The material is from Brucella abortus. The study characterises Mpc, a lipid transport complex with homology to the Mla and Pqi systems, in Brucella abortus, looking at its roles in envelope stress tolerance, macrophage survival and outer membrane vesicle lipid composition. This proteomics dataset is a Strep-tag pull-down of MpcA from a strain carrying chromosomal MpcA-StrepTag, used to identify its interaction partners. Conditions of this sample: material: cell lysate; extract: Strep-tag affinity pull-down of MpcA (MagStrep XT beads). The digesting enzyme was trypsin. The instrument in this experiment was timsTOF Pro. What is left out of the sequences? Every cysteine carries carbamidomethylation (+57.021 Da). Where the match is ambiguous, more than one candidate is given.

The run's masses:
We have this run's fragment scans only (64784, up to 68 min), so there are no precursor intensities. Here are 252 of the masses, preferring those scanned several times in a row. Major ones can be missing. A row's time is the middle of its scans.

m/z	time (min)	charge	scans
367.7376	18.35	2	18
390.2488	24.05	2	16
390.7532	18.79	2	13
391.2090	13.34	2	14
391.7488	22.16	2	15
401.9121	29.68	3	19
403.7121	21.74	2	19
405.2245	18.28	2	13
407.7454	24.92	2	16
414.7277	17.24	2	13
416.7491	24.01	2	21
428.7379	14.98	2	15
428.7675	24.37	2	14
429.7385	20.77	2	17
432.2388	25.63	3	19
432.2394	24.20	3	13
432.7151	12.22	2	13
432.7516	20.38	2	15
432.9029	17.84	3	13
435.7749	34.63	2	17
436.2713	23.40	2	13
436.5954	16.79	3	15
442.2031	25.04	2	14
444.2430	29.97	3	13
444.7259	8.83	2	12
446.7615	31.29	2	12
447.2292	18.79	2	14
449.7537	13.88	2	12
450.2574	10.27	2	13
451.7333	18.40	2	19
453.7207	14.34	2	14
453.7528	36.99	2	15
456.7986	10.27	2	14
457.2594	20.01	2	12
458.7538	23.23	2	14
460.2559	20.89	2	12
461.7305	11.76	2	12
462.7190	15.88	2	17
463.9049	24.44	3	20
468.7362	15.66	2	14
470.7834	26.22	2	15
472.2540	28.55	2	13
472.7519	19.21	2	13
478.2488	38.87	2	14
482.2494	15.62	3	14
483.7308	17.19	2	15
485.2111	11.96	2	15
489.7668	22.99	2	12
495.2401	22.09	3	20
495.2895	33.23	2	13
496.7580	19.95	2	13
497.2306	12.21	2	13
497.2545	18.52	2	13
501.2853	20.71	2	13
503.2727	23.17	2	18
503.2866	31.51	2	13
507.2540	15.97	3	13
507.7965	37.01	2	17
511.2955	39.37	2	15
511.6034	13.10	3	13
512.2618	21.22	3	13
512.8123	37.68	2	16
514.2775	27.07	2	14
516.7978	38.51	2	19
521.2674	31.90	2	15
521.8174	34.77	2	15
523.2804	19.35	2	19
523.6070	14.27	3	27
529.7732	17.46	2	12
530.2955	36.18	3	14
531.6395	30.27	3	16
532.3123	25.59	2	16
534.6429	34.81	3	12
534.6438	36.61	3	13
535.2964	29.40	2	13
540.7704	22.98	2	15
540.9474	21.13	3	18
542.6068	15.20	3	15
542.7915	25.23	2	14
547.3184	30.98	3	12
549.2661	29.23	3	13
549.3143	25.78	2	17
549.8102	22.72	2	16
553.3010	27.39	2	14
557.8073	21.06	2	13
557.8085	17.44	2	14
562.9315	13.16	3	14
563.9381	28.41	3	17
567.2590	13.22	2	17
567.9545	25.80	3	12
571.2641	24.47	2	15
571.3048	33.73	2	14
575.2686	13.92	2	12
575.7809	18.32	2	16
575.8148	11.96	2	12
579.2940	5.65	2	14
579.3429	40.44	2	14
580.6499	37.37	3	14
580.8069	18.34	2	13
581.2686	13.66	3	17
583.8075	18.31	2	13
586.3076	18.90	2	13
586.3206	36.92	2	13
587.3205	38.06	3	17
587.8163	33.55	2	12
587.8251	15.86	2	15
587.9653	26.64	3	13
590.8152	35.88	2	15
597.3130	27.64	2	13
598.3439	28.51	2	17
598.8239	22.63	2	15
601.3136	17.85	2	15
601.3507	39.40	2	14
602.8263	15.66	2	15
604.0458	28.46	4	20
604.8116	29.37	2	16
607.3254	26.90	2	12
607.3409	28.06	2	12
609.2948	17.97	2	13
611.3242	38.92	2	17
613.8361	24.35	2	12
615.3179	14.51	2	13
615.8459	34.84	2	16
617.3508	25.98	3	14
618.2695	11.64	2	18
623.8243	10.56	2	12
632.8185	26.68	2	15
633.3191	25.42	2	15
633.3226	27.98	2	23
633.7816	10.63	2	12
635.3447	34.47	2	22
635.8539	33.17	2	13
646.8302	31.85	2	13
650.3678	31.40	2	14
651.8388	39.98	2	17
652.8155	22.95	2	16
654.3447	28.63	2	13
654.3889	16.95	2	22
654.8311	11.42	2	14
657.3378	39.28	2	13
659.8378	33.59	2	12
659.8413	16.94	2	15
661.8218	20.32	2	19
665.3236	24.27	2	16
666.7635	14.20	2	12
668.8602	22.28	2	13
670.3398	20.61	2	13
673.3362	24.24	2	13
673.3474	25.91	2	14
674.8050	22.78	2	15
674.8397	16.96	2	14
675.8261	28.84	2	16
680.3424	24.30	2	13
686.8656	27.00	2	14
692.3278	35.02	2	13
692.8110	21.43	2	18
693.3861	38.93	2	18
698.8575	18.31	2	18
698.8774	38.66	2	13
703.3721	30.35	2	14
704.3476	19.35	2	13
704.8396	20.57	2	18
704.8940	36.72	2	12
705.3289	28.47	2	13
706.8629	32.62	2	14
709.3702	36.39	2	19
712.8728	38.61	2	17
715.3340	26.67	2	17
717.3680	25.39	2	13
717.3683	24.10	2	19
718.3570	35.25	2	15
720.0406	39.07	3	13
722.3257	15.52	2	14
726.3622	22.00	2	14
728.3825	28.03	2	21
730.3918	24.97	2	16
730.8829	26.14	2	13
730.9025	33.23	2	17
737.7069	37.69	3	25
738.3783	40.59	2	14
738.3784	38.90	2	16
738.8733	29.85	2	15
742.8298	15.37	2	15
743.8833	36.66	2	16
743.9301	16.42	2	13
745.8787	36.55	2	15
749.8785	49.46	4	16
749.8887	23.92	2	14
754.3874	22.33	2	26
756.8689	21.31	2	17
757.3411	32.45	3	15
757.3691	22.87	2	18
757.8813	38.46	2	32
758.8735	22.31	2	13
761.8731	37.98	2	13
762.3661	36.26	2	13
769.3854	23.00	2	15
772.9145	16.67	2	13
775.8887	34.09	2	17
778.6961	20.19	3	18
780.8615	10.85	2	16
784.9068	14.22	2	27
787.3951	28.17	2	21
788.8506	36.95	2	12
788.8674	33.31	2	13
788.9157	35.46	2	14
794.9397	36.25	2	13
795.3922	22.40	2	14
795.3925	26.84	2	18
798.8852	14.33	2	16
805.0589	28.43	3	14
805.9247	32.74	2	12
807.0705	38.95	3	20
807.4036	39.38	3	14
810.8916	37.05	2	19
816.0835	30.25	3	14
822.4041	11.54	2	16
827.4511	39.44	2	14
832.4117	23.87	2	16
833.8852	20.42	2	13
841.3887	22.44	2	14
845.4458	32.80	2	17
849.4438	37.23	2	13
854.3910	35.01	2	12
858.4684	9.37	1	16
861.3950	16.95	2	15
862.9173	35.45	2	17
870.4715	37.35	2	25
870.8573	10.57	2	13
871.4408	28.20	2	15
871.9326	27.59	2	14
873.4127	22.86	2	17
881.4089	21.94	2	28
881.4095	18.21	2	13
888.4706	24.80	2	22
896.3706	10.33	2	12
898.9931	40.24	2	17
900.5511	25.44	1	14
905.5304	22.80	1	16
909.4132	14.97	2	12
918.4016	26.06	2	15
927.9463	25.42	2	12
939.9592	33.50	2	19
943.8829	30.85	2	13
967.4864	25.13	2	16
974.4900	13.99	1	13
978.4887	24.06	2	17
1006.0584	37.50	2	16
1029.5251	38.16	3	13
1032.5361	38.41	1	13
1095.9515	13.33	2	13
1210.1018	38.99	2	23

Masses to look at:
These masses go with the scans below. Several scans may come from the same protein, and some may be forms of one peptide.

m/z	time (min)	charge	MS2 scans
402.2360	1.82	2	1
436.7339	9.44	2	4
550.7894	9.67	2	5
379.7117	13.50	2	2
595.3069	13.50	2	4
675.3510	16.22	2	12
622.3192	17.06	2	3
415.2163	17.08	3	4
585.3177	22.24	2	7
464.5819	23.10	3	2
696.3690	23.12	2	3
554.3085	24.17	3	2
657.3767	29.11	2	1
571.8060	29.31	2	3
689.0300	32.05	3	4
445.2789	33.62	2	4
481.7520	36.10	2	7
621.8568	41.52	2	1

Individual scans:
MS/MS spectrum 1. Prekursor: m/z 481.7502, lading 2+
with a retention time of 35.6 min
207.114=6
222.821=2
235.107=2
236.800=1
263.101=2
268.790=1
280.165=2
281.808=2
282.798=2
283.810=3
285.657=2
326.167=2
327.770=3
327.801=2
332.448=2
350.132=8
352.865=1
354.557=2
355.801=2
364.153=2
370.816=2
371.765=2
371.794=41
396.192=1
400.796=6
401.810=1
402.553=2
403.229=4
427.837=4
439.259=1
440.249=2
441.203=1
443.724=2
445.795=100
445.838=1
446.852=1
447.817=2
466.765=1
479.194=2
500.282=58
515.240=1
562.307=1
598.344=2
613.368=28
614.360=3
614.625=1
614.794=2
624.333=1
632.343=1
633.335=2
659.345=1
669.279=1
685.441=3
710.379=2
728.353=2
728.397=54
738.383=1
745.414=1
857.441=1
Matches:
- SFDLPIDR, 99%
Fragment annotation:
| m/z | ion |
|---|---|
| 207.114 | a_2 |
| 235.107 | b_2 |
| 263.101 | FD internal |
| 350.132 | b_3 |
| 403.229 | y_3 |
| 500.282 | y_4 |
| 613.368 | y_5 |
| 710.379 | y_6-H2O |
| 728.397 | y_6 |
| 857.441 | y_7-H2O |

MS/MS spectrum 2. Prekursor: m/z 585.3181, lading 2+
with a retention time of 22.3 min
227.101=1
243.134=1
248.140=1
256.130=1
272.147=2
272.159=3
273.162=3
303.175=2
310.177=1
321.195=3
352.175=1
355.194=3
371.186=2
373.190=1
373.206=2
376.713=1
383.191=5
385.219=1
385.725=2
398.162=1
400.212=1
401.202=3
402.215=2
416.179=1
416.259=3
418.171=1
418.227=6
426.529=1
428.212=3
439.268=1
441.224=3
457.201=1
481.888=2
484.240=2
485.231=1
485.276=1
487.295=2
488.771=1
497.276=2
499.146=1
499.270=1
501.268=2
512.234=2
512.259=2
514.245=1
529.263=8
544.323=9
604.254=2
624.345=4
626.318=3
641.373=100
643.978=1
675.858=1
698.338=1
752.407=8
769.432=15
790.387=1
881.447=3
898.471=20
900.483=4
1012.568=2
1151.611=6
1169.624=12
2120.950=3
Matches:
- TGLEQPGALGAR, 99%
Fragment annotation:
| m/z | ion |
|---|---|
| 243.134 | LE internal |
| 272.159 | b_3 |
| 303.175 | y_3 |
| 321.195 | y_7++ |
| 373.206 | a_4 |
| 376.713 | y_8-NH3++ |
| 383.191 | b_4-H2O |
| 385.219 | y_8++ |
| 401.202 | b_4 |
| 416.259 | y_4 |
| 428.212 | GLEQ internal |
| 441.224 | y_9-NH3++ |
| 487.295 | y_5 |
| 497.276 | y_10-H2O++ |
| 501.268 | a_5 |
| 512.234 | b_5-NH3 |
| 529.263 | b_5 |
| 544.323 | y_6 |
| 624.345 | y_7-NH3 |
| 626.318 | b_6 |
| 641.373 | y_7 |
| 752.407 | y_8-NH3 |
| 769.432 | y_8 |
| 881.447 | y_9-NH3 |
| 898.471 | y_9 |
| 1169.624 | p |

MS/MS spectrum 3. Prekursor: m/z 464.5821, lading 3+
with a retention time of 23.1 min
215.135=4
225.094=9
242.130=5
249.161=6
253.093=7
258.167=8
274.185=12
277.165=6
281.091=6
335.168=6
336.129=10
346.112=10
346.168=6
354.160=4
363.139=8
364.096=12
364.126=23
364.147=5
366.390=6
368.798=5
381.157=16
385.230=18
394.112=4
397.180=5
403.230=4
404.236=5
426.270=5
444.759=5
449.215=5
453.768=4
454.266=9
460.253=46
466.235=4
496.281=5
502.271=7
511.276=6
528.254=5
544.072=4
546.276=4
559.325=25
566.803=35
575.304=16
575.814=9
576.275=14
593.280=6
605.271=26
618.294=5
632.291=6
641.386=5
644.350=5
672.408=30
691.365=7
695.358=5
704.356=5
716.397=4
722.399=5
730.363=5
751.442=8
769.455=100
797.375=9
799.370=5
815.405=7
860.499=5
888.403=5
Matches:
- ELQDHPLVGEVR, 99%
Fragment annotation:
| m/z | ion |
|---|---|
| 215.135 | a_2 |
| 253.093 | DH internal |
| 274.185 | y_2 |
| 354.160 | b_3-NH3 |
| 385.230 | y_7++ |
| 403.230 | y_3 |
| 444.759 | y_8-H2O++ |
| 453.768 | y_8++ |
| 460.253 | y_4 |
| 496.281 | PLVGE internal |
| 502.271 | y_9-H2O++ |
| 511.276 | y_9++ |
| 559.325 | y_5 |
| 575.304 | y_10++ |
| 605.271 | b_5-H2O |
| 672.408 | y_6 |
| 751.442 | y_7-H2O |
| 769.455 | y_7 |
| 815.405 | b_7-H2O |

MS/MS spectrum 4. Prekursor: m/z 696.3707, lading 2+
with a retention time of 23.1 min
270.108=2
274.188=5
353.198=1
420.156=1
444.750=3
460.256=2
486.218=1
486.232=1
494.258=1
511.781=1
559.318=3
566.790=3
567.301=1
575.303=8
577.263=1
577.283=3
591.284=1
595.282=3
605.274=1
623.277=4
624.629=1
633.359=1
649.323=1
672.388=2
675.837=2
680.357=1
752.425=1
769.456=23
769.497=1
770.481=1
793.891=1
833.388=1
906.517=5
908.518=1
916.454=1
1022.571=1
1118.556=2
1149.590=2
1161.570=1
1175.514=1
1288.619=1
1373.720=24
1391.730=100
Same neutral mass as scan 3, in a different charge state and at about the same time. Shared peaks include that scan's y_2, y_4, y_5, y_7 and y_10++.
Matches:
- ELQDHPLVGEVR, 99%
Fragment annotation:
| m/z | ion |
|---|---|
| 274.188 | y_2 |
| 444.750 | y_8-H2O++ |
| 460.256 | y_4 |
| 486.218 | b_4 |
| 559.318 | y_5 |
| 566.790 | y_10-NH3++ |
| 575.303 | y_10++ |
| 595.282 | a_5 |
| 605.274 | b_5-H2O |
| 623.277 | b_5 |
| 752.425 | y_7-NH3 |
| 769.456 | y_7 |
| 906.517 | y_8 |
| 1118.556 | b_10 |
| 1149.590 | y_10 |
| 1391.730 | p |

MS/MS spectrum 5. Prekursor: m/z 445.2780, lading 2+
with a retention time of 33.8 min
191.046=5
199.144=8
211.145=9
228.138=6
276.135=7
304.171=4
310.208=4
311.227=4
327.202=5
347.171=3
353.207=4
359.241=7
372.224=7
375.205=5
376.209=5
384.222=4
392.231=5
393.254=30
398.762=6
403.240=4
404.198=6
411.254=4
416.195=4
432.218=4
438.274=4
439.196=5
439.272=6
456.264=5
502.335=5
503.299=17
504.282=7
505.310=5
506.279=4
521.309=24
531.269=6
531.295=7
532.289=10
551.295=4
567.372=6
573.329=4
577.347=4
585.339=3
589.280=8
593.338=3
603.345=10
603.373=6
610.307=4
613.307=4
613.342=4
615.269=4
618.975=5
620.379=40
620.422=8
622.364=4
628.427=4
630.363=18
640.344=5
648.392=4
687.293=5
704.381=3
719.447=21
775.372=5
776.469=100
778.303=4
Matches:
- IGVVQFVK, 99%
Fragment annotation:
| m/z | ion |
|---|---|
| 199.144 | VV internal |
| 276.135 | QF internal |
| 327.202 | VVQ internal |
| 375.205 | VQF internal |
| 393.254 | y_3 |
| 503.299 | y_4-H2O |
| 504.282 | y_4-NH3 |
| 521.309 | y_4 |
| 620.379 | y_5 |
| 719.447 | y_6 |
| 776.469 | y_7 |

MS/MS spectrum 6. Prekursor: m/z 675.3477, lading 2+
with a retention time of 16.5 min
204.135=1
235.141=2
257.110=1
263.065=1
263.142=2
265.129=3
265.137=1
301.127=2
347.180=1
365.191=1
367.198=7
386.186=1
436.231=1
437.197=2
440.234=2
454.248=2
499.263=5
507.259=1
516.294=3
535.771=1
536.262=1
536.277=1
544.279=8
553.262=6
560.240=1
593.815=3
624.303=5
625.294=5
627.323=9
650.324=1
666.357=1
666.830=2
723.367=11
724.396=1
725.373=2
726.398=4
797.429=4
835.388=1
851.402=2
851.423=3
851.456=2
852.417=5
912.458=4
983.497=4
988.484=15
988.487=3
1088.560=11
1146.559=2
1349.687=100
Matches: unassigned
Seems to contain ions of: YVVHQVANAYGK (2+), giving y_2 204.135, y_3 367.198, b_4 499.263, b_5 627.323, b_6 726.398, b_7 797.429

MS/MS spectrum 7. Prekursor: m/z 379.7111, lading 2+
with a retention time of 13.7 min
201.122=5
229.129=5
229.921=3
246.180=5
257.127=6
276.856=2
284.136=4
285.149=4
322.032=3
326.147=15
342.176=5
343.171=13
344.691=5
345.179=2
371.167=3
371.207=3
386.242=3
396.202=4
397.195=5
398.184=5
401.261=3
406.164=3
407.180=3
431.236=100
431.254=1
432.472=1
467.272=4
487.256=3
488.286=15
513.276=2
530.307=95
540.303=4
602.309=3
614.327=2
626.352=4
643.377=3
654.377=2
Matches:
- DLVANAR, 95%
Fragment annotation:
| m/z | ion |
|---|---|
| 201.122 | a_2 |
| 229.129 | y_2-NH3 |
| 343.171 | y_3-NH3 |
| 431.236 | y_4 |
| 513.276 | b_5 |
| 530.307 | y_5 |
| 626.352 | y_6-NH3 |
| 643.377 | y_6 |

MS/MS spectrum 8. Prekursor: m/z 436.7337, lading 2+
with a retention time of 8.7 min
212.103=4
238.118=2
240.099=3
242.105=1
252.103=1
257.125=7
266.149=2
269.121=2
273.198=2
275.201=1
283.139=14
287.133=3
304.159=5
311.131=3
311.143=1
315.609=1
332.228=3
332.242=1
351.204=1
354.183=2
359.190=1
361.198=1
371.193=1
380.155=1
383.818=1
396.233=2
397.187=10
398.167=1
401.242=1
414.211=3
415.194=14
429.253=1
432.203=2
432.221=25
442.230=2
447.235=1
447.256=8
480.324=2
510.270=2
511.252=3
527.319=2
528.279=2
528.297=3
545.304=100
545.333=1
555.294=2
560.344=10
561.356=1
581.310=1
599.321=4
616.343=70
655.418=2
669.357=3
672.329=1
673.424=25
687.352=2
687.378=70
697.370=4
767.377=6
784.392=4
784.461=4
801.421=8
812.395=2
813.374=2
Matches:
- ANAALQER, 99%
Fragment annotation:
| m/z | ion |
|---|---|
| 240.099 | b_3-NH3 |
| 257.125 | b_3 |
| 287.133 | y_2-NH3 |
| 304.159 | y_2 |
| 311.131 | b_4-NH3 |
| 371.193 | LQE internal |
| 414.211 | y_3-H2O |
| 415.194 | y_3-NH3 |
| 432.221 | y_3 |
| 442.230 | ALQE internal |
| 528.279 | y_4-NH3 |
| 545.304 | y_4 |
| 599.321 | y_5-NH3 |
| 616.343 | y_5 |
| 687.378 | y_6 |
| 784.392 | y_7-NH3 |
| 801.421 | y_7 |
Probable second peptide in the scan: AQLIDGKK (2+), giving y_3 332.228, y_4 447.256, y_5 560.344, y_6 673.424

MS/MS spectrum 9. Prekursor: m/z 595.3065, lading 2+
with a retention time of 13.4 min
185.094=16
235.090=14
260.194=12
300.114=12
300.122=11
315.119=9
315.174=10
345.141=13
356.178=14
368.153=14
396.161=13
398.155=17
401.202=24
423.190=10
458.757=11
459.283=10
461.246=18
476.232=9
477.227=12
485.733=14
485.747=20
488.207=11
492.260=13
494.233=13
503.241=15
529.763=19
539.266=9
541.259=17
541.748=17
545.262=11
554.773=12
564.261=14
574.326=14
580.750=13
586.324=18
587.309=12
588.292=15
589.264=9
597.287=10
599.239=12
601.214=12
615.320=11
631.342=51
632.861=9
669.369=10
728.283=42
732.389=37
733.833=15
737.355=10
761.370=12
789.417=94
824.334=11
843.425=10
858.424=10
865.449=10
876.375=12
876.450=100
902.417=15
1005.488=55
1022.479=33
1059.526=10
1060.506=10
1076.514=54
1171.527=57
Matches:
- IAESGTGDQALK, 99%
Fragment annotation:
| m/z | ion |
|---|---|
| 260.194 | y_2 |
| 345.141 | AESG internal |
| 401.202 | b_4 |
| 494.233 | y_10-H2O++ |
| 503.241 | y_10++ |
| 529.763 | y_11-H2O++ |
| 541.259 | b_6-H2O |
| 574.326 | y_5 |
| 631.342 | y_6 |
| 732.389 | y_7 |
| 789.417 | y_8 |
| 858.424 | y_9-H2O |
| 876.450 | y_9 |
| 1005.488 | y_10 |
| 1076.514 | y_11 |

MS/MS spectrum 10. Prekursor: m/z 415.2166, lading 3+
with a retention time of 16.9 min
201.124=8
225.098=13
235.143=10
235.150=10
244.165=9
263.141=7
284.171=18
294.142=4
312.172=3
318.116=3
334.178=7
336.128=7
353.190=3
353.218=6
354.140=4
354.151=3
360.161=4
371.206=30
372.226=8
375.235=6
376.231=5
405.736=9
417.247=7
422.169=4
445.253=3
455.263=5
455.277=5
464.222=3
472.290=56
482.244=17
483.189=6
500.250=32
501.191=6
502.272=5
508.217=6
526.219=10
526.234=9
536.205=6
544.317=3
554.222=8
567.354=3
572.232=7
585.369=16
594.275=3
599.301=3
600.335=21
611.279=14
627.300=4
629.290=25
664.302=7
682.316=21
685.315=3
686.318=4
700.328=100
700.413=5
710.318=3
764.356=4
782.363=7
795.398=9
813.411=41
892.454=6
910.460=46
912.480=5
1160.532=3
Matches:
- VYAPIAEESHK, 99%
Fragment annotation:
| m/z | ion |
|---|---|
| 225.098 | SH internal |
| 235.143 | a_2 |
| 263.141 | b_2 |
| 284.171 | y_2 |
| 334.178 | b_3 |
| 353.190 | y_3-H2O |
| 353.218 | APIA internal |
| 354.140 | ESH internal |
| 371.206 | y_3 |
| 482.244 | y_4-H2O |
| 483.189 | EESH internal |
| 500.250 | y_4 |
| 544.317 | b_5 |
| 611.279 | y_5-H2O |
| 627.300 | PIAEES internal |
| 629.290 | y_5 |
| 682.316 | y_6-H2O |
| 700.328 | y_6 |
| 795.398 | y_7-H2O |
| 813.411 | y_7 |
| 892.454 | y_8-H2O |
| 910.460 | y_8 |

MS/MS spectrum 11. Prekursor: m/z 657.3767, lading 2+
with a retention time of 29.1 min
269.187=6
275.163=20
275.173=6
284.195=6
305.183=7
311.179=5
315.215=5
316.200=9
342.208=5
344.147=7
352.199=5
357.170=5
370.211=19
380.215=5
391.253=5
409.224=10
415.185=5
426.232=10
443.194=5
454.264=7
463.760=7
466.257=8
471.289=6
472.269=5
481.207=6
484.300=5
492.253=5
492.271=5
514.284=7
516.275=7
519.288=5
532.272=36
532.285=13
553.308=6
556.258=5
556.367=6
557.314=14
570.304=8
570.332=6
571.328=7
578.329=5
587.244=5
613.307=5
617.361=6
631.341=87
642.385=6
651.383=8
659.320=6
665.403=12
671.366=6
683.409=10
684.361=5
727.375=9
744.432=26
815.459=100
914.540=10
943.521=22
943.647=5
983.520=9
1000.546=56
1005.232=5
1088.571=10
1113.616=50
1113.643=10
Matches: unassigned

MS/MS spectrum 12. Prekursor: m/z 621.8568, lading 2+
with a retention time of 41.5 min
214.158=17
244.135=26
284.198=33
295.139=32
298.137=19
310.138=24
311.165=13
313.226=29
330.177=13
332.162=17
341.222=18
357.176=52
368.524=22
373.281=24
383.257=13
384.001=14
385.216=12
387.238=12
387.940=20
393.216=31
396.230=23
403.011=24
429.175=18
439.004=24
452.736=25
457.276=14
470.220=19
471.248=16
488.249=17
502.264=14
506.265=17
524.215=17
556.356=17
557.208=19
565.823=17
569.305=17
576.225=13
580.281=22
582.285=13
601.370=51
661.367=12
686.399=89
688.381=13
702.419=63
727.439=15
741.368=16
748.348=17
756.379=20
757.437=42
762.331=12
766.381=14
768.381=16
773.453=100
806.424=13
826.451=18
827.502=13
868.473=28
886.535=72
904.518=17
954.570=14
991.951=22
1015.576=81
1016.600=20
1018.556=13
Matches:
- NLELATIIAER, 99%
Fragment annotation:
| m/z | ion |
|---|---|
| 357.176 | b_3 |
| 471.248 | y_4-NH3 |
| 601.370 | y_5 |
| 702.419 | y_6 |
| 773.453 | y_7 |
| 886.535 | y_8 |
| 1015.576 | y_9 |

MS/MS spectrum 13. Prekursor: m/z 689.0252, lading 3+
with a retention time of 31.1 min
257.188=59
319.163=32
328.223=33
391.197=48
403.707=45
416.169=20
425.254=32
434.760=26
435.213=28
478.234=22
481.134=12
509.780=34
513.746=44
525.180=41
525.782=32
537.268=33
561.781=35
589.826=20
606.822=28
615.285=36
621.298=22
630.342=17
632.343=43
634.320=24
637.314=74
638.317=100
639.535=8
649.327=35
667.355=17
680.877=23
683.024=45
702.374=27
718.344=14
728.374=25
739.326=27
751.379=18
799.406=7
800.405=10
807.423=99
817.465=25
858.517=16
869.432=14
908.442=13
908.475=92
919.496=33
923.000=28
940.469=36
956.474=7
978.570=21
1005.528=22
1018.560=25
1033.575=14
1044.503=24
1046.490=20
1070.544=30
Matches:
- GYHGVTIASASLTGLPNNHR, 90%
Fragment annotation:
| m/z | ion |
|---|---|
| 319.163 | y_5++ |
| 391.197 | b_8-H2O++ |
| 513.746 | b_11-H2O++ |
| 615.285 | b_6 |
| 637.314 | y_5 |
| 649.327 | b_14-H2O++ |
| 683.024 | p-H2O+++ |
| 728.374 | b_7 |
| 799.406 | b_8 |
| 807.423 | y_7 |
| 908.475 | y_8 |
| 923.000 | y_18++ |
| 1044.503 | b_11 |

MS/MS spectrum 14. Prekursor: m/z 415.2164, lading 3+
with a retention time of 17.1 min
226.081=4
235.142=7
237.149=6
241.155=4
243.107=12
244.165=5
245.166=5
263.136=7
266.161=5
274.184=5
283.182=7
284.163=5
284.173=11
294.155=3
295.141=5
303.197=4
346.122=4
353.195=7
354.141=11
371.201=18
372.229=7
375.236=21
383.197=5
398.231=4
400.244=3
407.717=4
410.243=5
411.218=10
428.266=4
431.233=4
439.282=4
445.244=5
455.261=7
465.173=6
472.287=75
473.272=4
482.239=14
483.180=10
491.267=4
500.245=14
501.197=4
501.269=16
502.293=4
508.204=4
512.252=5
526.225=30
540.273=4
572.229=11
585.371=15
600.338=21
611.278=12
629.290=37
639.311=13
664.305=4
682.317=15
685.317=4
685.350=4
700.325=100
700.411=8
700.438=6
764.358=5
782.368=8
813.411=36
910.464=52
The same precursor as scan 10 and at about the same time. Recurring here: scan 10's b_2, y_2, y_3, y_4, y_5, y_6, y_7 and y_8.
Matches:
- VYAPIAEESHK, 99%
Fragment annotation:
| m/z | ion |
|---|---|
| 235.142 | a_2 |
| 263.136 | b_2 |
| 266.161 | y_2-H2O |
| 284.173 | y_2 |
| 346.122 | EES internal |
| 353.195 | y_3-H2O |
| 354.141 | ESH internal |
| 371.201 | y_3 |
| 431.233 | b_4 |
| 445.244 | YAPI internal |
| 482.239 | y_4-H2O |
| 500.245 | y_4 |
| 611.278 | y_5-H2O |
| 629.290 | y_5 |
| 682.317 | y_6-H2O |
| 700.325 | y_6 |
| 813.411 | y_7 |
| 910.464 | y_8 |

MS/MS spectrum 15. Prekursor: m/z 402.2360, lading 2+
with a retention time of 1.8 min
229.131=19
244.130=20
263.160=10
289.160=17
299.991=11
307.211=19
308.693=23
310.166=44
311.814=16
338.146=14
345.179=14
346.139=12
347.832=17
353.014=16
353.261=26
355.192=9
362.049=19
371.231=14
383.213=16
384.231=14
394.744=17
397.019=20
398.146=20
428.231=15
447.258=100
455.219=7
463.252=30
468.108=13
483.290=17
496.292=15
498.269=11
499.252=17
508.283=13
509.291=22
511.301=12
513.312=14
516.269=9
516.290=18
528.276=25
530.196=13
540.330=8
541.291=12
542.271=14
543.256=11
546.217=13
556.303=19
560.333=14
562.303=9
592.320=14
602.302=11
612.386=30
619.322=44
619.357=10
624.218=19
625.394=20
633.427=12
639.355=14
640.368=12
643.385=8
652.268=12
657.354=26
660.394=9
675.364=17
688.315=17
Matches:
- DKIQATK, 90%
Fragment annotation:
| m/z | ion |
|---|---|
| 244.130 | b_2 |
| 447.258 | y_4 |
| 556.303 | b_5 |
| 560.333 | y_5 |
| 639.355 | b_6-H2O |
| 657.354 | b_6 |

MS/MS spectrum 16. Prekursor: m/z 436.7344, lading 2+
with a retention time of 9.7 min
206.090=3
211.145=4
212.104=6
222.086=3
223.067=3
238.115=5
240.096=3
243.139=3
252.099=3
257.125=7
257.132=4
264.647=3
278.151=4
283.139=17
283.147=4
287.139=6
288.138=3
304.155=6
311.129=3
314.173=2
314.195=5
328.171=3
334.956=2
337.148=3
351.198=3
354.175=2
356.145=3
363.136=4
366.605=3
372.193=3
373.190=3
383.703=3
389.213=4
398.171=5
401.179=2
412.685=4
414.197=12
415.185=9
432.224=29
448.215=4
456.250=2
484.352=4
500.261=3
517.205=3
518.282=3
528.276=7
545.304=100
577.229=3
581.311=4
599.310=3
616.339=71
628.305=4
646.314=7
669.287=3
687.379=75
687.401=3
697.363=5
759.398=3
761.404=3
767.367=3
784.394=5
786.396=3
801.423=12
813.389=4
Same precursor as scan 8. Shared peaks include that scan's b_3, y_3, y_4, y_5, y_6 and y_7.
Matches:
- ANAALQER, 99%
Fragment annotation:
| m/z | ion |
|---|---|
| 240.096 | b_3-NH3 |
| 257.125 | b_3 |
| 287.139 | y_2-NH3 |
| 432.224 | y_3 |
| 528.276 | y_4-NH3 |
| 545.304 | y_4 |
| 599.310 | y_5-NH3 |
| 616.339 | y_5 |
| 687.379 | y_6 |
| 784.394 | y_7-NH3 |
| 801.423 | y_7 |

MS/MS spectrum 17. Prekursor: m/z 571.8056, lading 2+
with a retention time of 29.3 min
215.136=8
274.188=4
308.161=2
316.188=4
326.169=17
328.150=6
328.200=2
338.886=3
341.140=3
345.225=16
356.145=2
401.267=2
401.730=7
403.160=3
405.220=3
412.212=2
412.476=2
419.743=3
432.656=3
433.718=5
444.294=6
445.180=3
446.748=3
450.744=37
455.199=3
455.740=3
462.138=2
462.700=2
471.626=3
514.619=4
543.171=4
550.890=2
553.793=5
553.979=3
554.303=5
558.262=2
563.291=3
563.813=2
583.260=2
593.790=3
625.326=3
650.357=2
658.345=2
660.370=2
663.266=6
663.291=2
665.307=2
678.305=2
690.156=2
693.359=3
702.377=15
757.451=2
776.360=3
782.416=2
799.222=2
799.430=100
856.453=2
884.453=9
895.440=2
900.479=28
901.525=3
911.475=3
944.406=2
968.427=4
Matches: unassigned

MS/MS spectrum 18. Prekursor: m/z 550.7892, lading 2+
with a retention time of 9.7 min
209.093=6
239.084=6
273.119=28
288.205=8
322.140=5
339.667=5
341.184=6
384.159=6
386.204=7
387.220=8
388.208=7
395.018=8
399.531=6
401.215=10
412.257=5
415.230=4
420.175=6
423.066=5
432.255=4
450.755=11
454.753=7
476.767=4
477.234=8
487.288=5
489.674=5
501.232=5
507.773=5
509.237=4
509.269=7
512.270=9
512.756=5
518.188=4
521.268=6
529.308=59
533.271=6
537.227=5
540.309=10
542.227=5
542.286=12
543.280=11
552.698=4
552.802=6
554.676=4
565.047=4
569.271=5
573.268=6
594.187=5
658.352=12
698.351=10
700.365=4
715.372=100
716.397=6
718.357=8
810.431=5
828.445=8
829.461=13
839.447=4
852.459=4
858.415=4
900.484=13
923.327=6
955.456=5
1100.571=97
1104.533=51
Matches:
- SNALGEPERK, 99%
Fragment annotation:
| m/z | ion |
|---|---|
| 273.119 | b_3 |
| 386.204 | b_4 |
| 415.230 | y_3-NH3 |
| 432.255 | y_3 |
| 529.308 | y_4 |
| 658.352 | y_5 |
| 698.351 | y_6-NH3 |
| 715.372 | y_6 |
| 828.445 | y_7 |
| 1100.571 | p |

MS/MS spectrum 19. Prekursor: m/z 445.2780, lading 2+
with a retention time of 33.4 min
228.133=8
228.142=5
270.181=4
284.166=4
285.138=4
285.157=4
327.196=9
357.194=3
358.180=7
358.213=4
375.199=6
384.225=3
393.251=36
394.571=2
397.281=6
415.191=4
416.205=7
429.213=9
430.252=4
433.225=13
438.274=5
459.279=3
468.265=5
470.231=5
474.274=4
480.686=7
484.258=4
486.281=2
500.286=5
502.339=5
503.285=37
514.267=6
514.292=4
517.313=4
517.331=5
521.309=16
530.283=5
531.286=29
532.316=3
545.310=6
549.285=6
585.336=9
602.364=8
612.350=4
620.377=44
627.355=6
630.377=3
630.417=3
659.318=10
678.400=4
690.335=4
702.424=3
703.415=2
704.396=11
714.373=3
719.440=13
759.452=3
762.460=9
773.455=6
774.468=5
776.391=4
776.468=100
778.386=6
Same precursor as scan 5 and at about the same time. Shared peaks include scan 5's y_3, y_4, y_5, y_6 and y_7.
Matches:
- IGVVQFVK, 99%
Fragment annotation:
| m/z | ion |
|---|---|
| 270.181 | b_3 |
| 384.225 | GVVQ internal |
| 393.251 | y_3 |
| 474.274 | VVQF internal |
| 521.309 | y_4 |
| 620.377 | y_5 |
| 627.355 | b_6-NH3 |
| 702.424 | y_6-NH3 |
| 719.440 | y_6 |
| 776.468 | y_7 |

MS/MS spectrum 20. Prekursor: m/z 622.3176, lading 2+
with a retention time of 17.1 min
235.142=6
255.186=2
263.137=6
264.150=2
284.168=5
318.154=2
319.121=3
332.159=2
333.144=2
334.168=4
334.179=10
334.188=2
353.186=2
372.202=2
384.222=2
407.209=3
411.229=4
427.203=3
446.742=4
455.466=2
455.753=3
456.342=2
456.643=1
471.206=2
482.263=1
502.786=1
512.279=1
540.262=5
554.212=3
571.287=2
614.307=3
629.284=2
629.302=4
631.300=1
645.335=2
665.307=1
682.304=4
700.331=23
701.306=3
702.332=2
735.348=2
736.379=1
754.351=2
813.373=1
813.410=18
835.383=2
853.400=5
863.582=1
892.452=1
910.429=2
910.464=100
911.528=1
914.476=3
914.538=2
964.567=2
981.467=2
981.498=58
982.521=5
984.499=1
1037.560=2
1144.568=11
Same neutral mass as scan 14, in a different charge state and at about the same time. The peaks in common include scan 14's b_2, y_2, y_5, y_6, y_7 and y_8.
Matches:
- VYAPIAEESHK, 99%
Fragment annotation:
| m/z | ion |
|---|---|
| 235.142 | a_2 |
| 263.137 | b_2 |
| 284.168 | y_2 |
| 332.159 | YAP internal |
| 334.179 | b_3 |
| 353.186 | y_3-H2O |
| 407.209 | y_7++ |
| 540.262 | b_10-H2O++ |
| 629.284 | y_5 |
| 682.304 | y_6-H2O |
| 700.331 | y_6 |
| 813.410 | y_7 |
| 892.452 | y_8-H2O |
| 910.464 | y_8 |
| 981.498 | y_9 |
| 1144.568 | y_10 |

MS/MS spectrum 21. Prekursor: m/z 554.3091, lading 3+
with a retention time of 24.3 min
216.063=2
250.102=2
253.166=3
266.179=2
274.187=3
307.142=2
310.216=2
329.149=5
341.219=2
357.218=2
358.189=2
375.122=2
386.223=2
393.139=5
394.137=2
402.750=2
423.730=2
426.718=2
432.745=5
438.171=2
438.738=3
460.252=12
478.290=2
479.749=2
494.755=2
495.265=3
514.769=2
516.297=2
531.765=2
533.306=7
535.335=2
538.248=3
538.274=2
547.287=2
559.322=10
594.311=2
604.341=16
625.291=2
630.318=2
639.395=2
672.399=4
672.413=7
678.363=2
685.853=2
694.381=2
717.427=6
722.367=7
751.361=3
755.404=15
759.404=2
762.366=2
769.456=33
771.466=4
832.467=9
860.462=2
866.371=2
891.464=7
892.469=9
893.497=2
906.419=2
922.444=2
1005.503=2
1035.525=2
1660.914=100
Compared with scan 4, this peptide measures about 269.18 Da heavier. Recurring here: scan 4's y_2, y_4, y_5 and y_7. Moved by the same mass: that scan's b_4 to 755.404 (b_6 here), b_5 to 892.469 (b_7 here).
Matches:
- LRELQDHPLVGEVR, 90%
Fragment annotation:
| m/z | ion |
|---|---|
| 253.166 | b_2-NH3 |
| 274.187 | y_2 |
| 460.252 | y_4 |
| 495.265 | b_8++ |
| 559.322 | y_5 |
| 672.399 | y_6 |
| 685.853 | b_12-NH3++ |
| 694.381 | b_12++ |
| 755.404 | b_6 |
| 769.456 | y_7 |
| 892.469 | b_7 |
| 1660.914 | p |
Probable second peptide in the scan: NYDLAGTTVR (2+), giving b_3 393.139, y_5 533.306, y_6 604.341, y_7 717.427

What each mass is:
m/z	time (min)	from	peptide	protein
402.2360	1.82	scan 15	DKIQATK	cobO
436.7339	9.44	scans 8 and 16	ANAALQER	Aminotransferase, class III (Q57FI7)
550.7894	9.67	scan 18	SNALGEPERK	Aminotransferase, class III (Q57FI7)
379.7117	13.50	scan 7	DLVANAR	Aminotransferase, class III (Q57FI7)
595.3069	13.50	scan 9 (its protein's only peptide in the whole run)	IAESGTGDQALK	Probable branched-chain-amino-acid aminotransferase (Q57A04) (rests on one peptide)
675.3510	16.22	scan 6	unknown	-
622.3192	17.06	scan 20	VYAPIAEESHK	Aminotransferase, class III (Q57FI7)
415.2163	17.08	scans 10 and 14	VYAPIAEESHK	Aminotransferase, class III (Q57FI7)
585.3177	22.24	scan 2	TGLEQPGALGAR	Aminotransferase, class III (Q57FI7)
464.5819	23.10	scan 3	ELQDHPLVGEVR	Aminotransferase, class III (Q57FI7)
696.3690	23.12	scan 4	ELQDHPLVGEVR	Aminotransferase, class III (Q57FI7)
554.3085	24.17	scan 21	LRELQDHPLVGEVR	Aminotransferase, class III (Q57FI7)
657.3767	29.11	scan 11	unknown	-
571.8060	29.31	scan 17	unknown	-
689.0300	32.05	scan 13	GYHGVTIASASLTGLPNNHR	Aminotransferase, class III (Q57FI7)
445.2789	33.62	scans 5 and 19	IGVVQFVK	cobO
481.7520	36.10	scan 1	SFDLPIDR	Aminotransferase, class III (Q57FI7)
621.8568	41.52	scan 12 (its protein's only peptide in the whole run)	NLELATIIAER	hpt (rests on one peptide)

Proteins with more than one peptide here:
- Scans 1, 2, 3, 4, 7, 8, 10, 13, 14, 16, 18, 20 and 21: 9 peptides of Aminotransferase, class III (BruAb1_0186, Q57FI7). These scans cover residues 133-142, 150-177, 305-315, 346-352, 362-375 and 393-412 of its 456 residues.
- Scans 5, 15 and 19: 2 peptides of Corrinoid adenosyltransferase (cobO, Q57CJ3). These scans cover residues 32-38 and 73-80 of its 212 residues.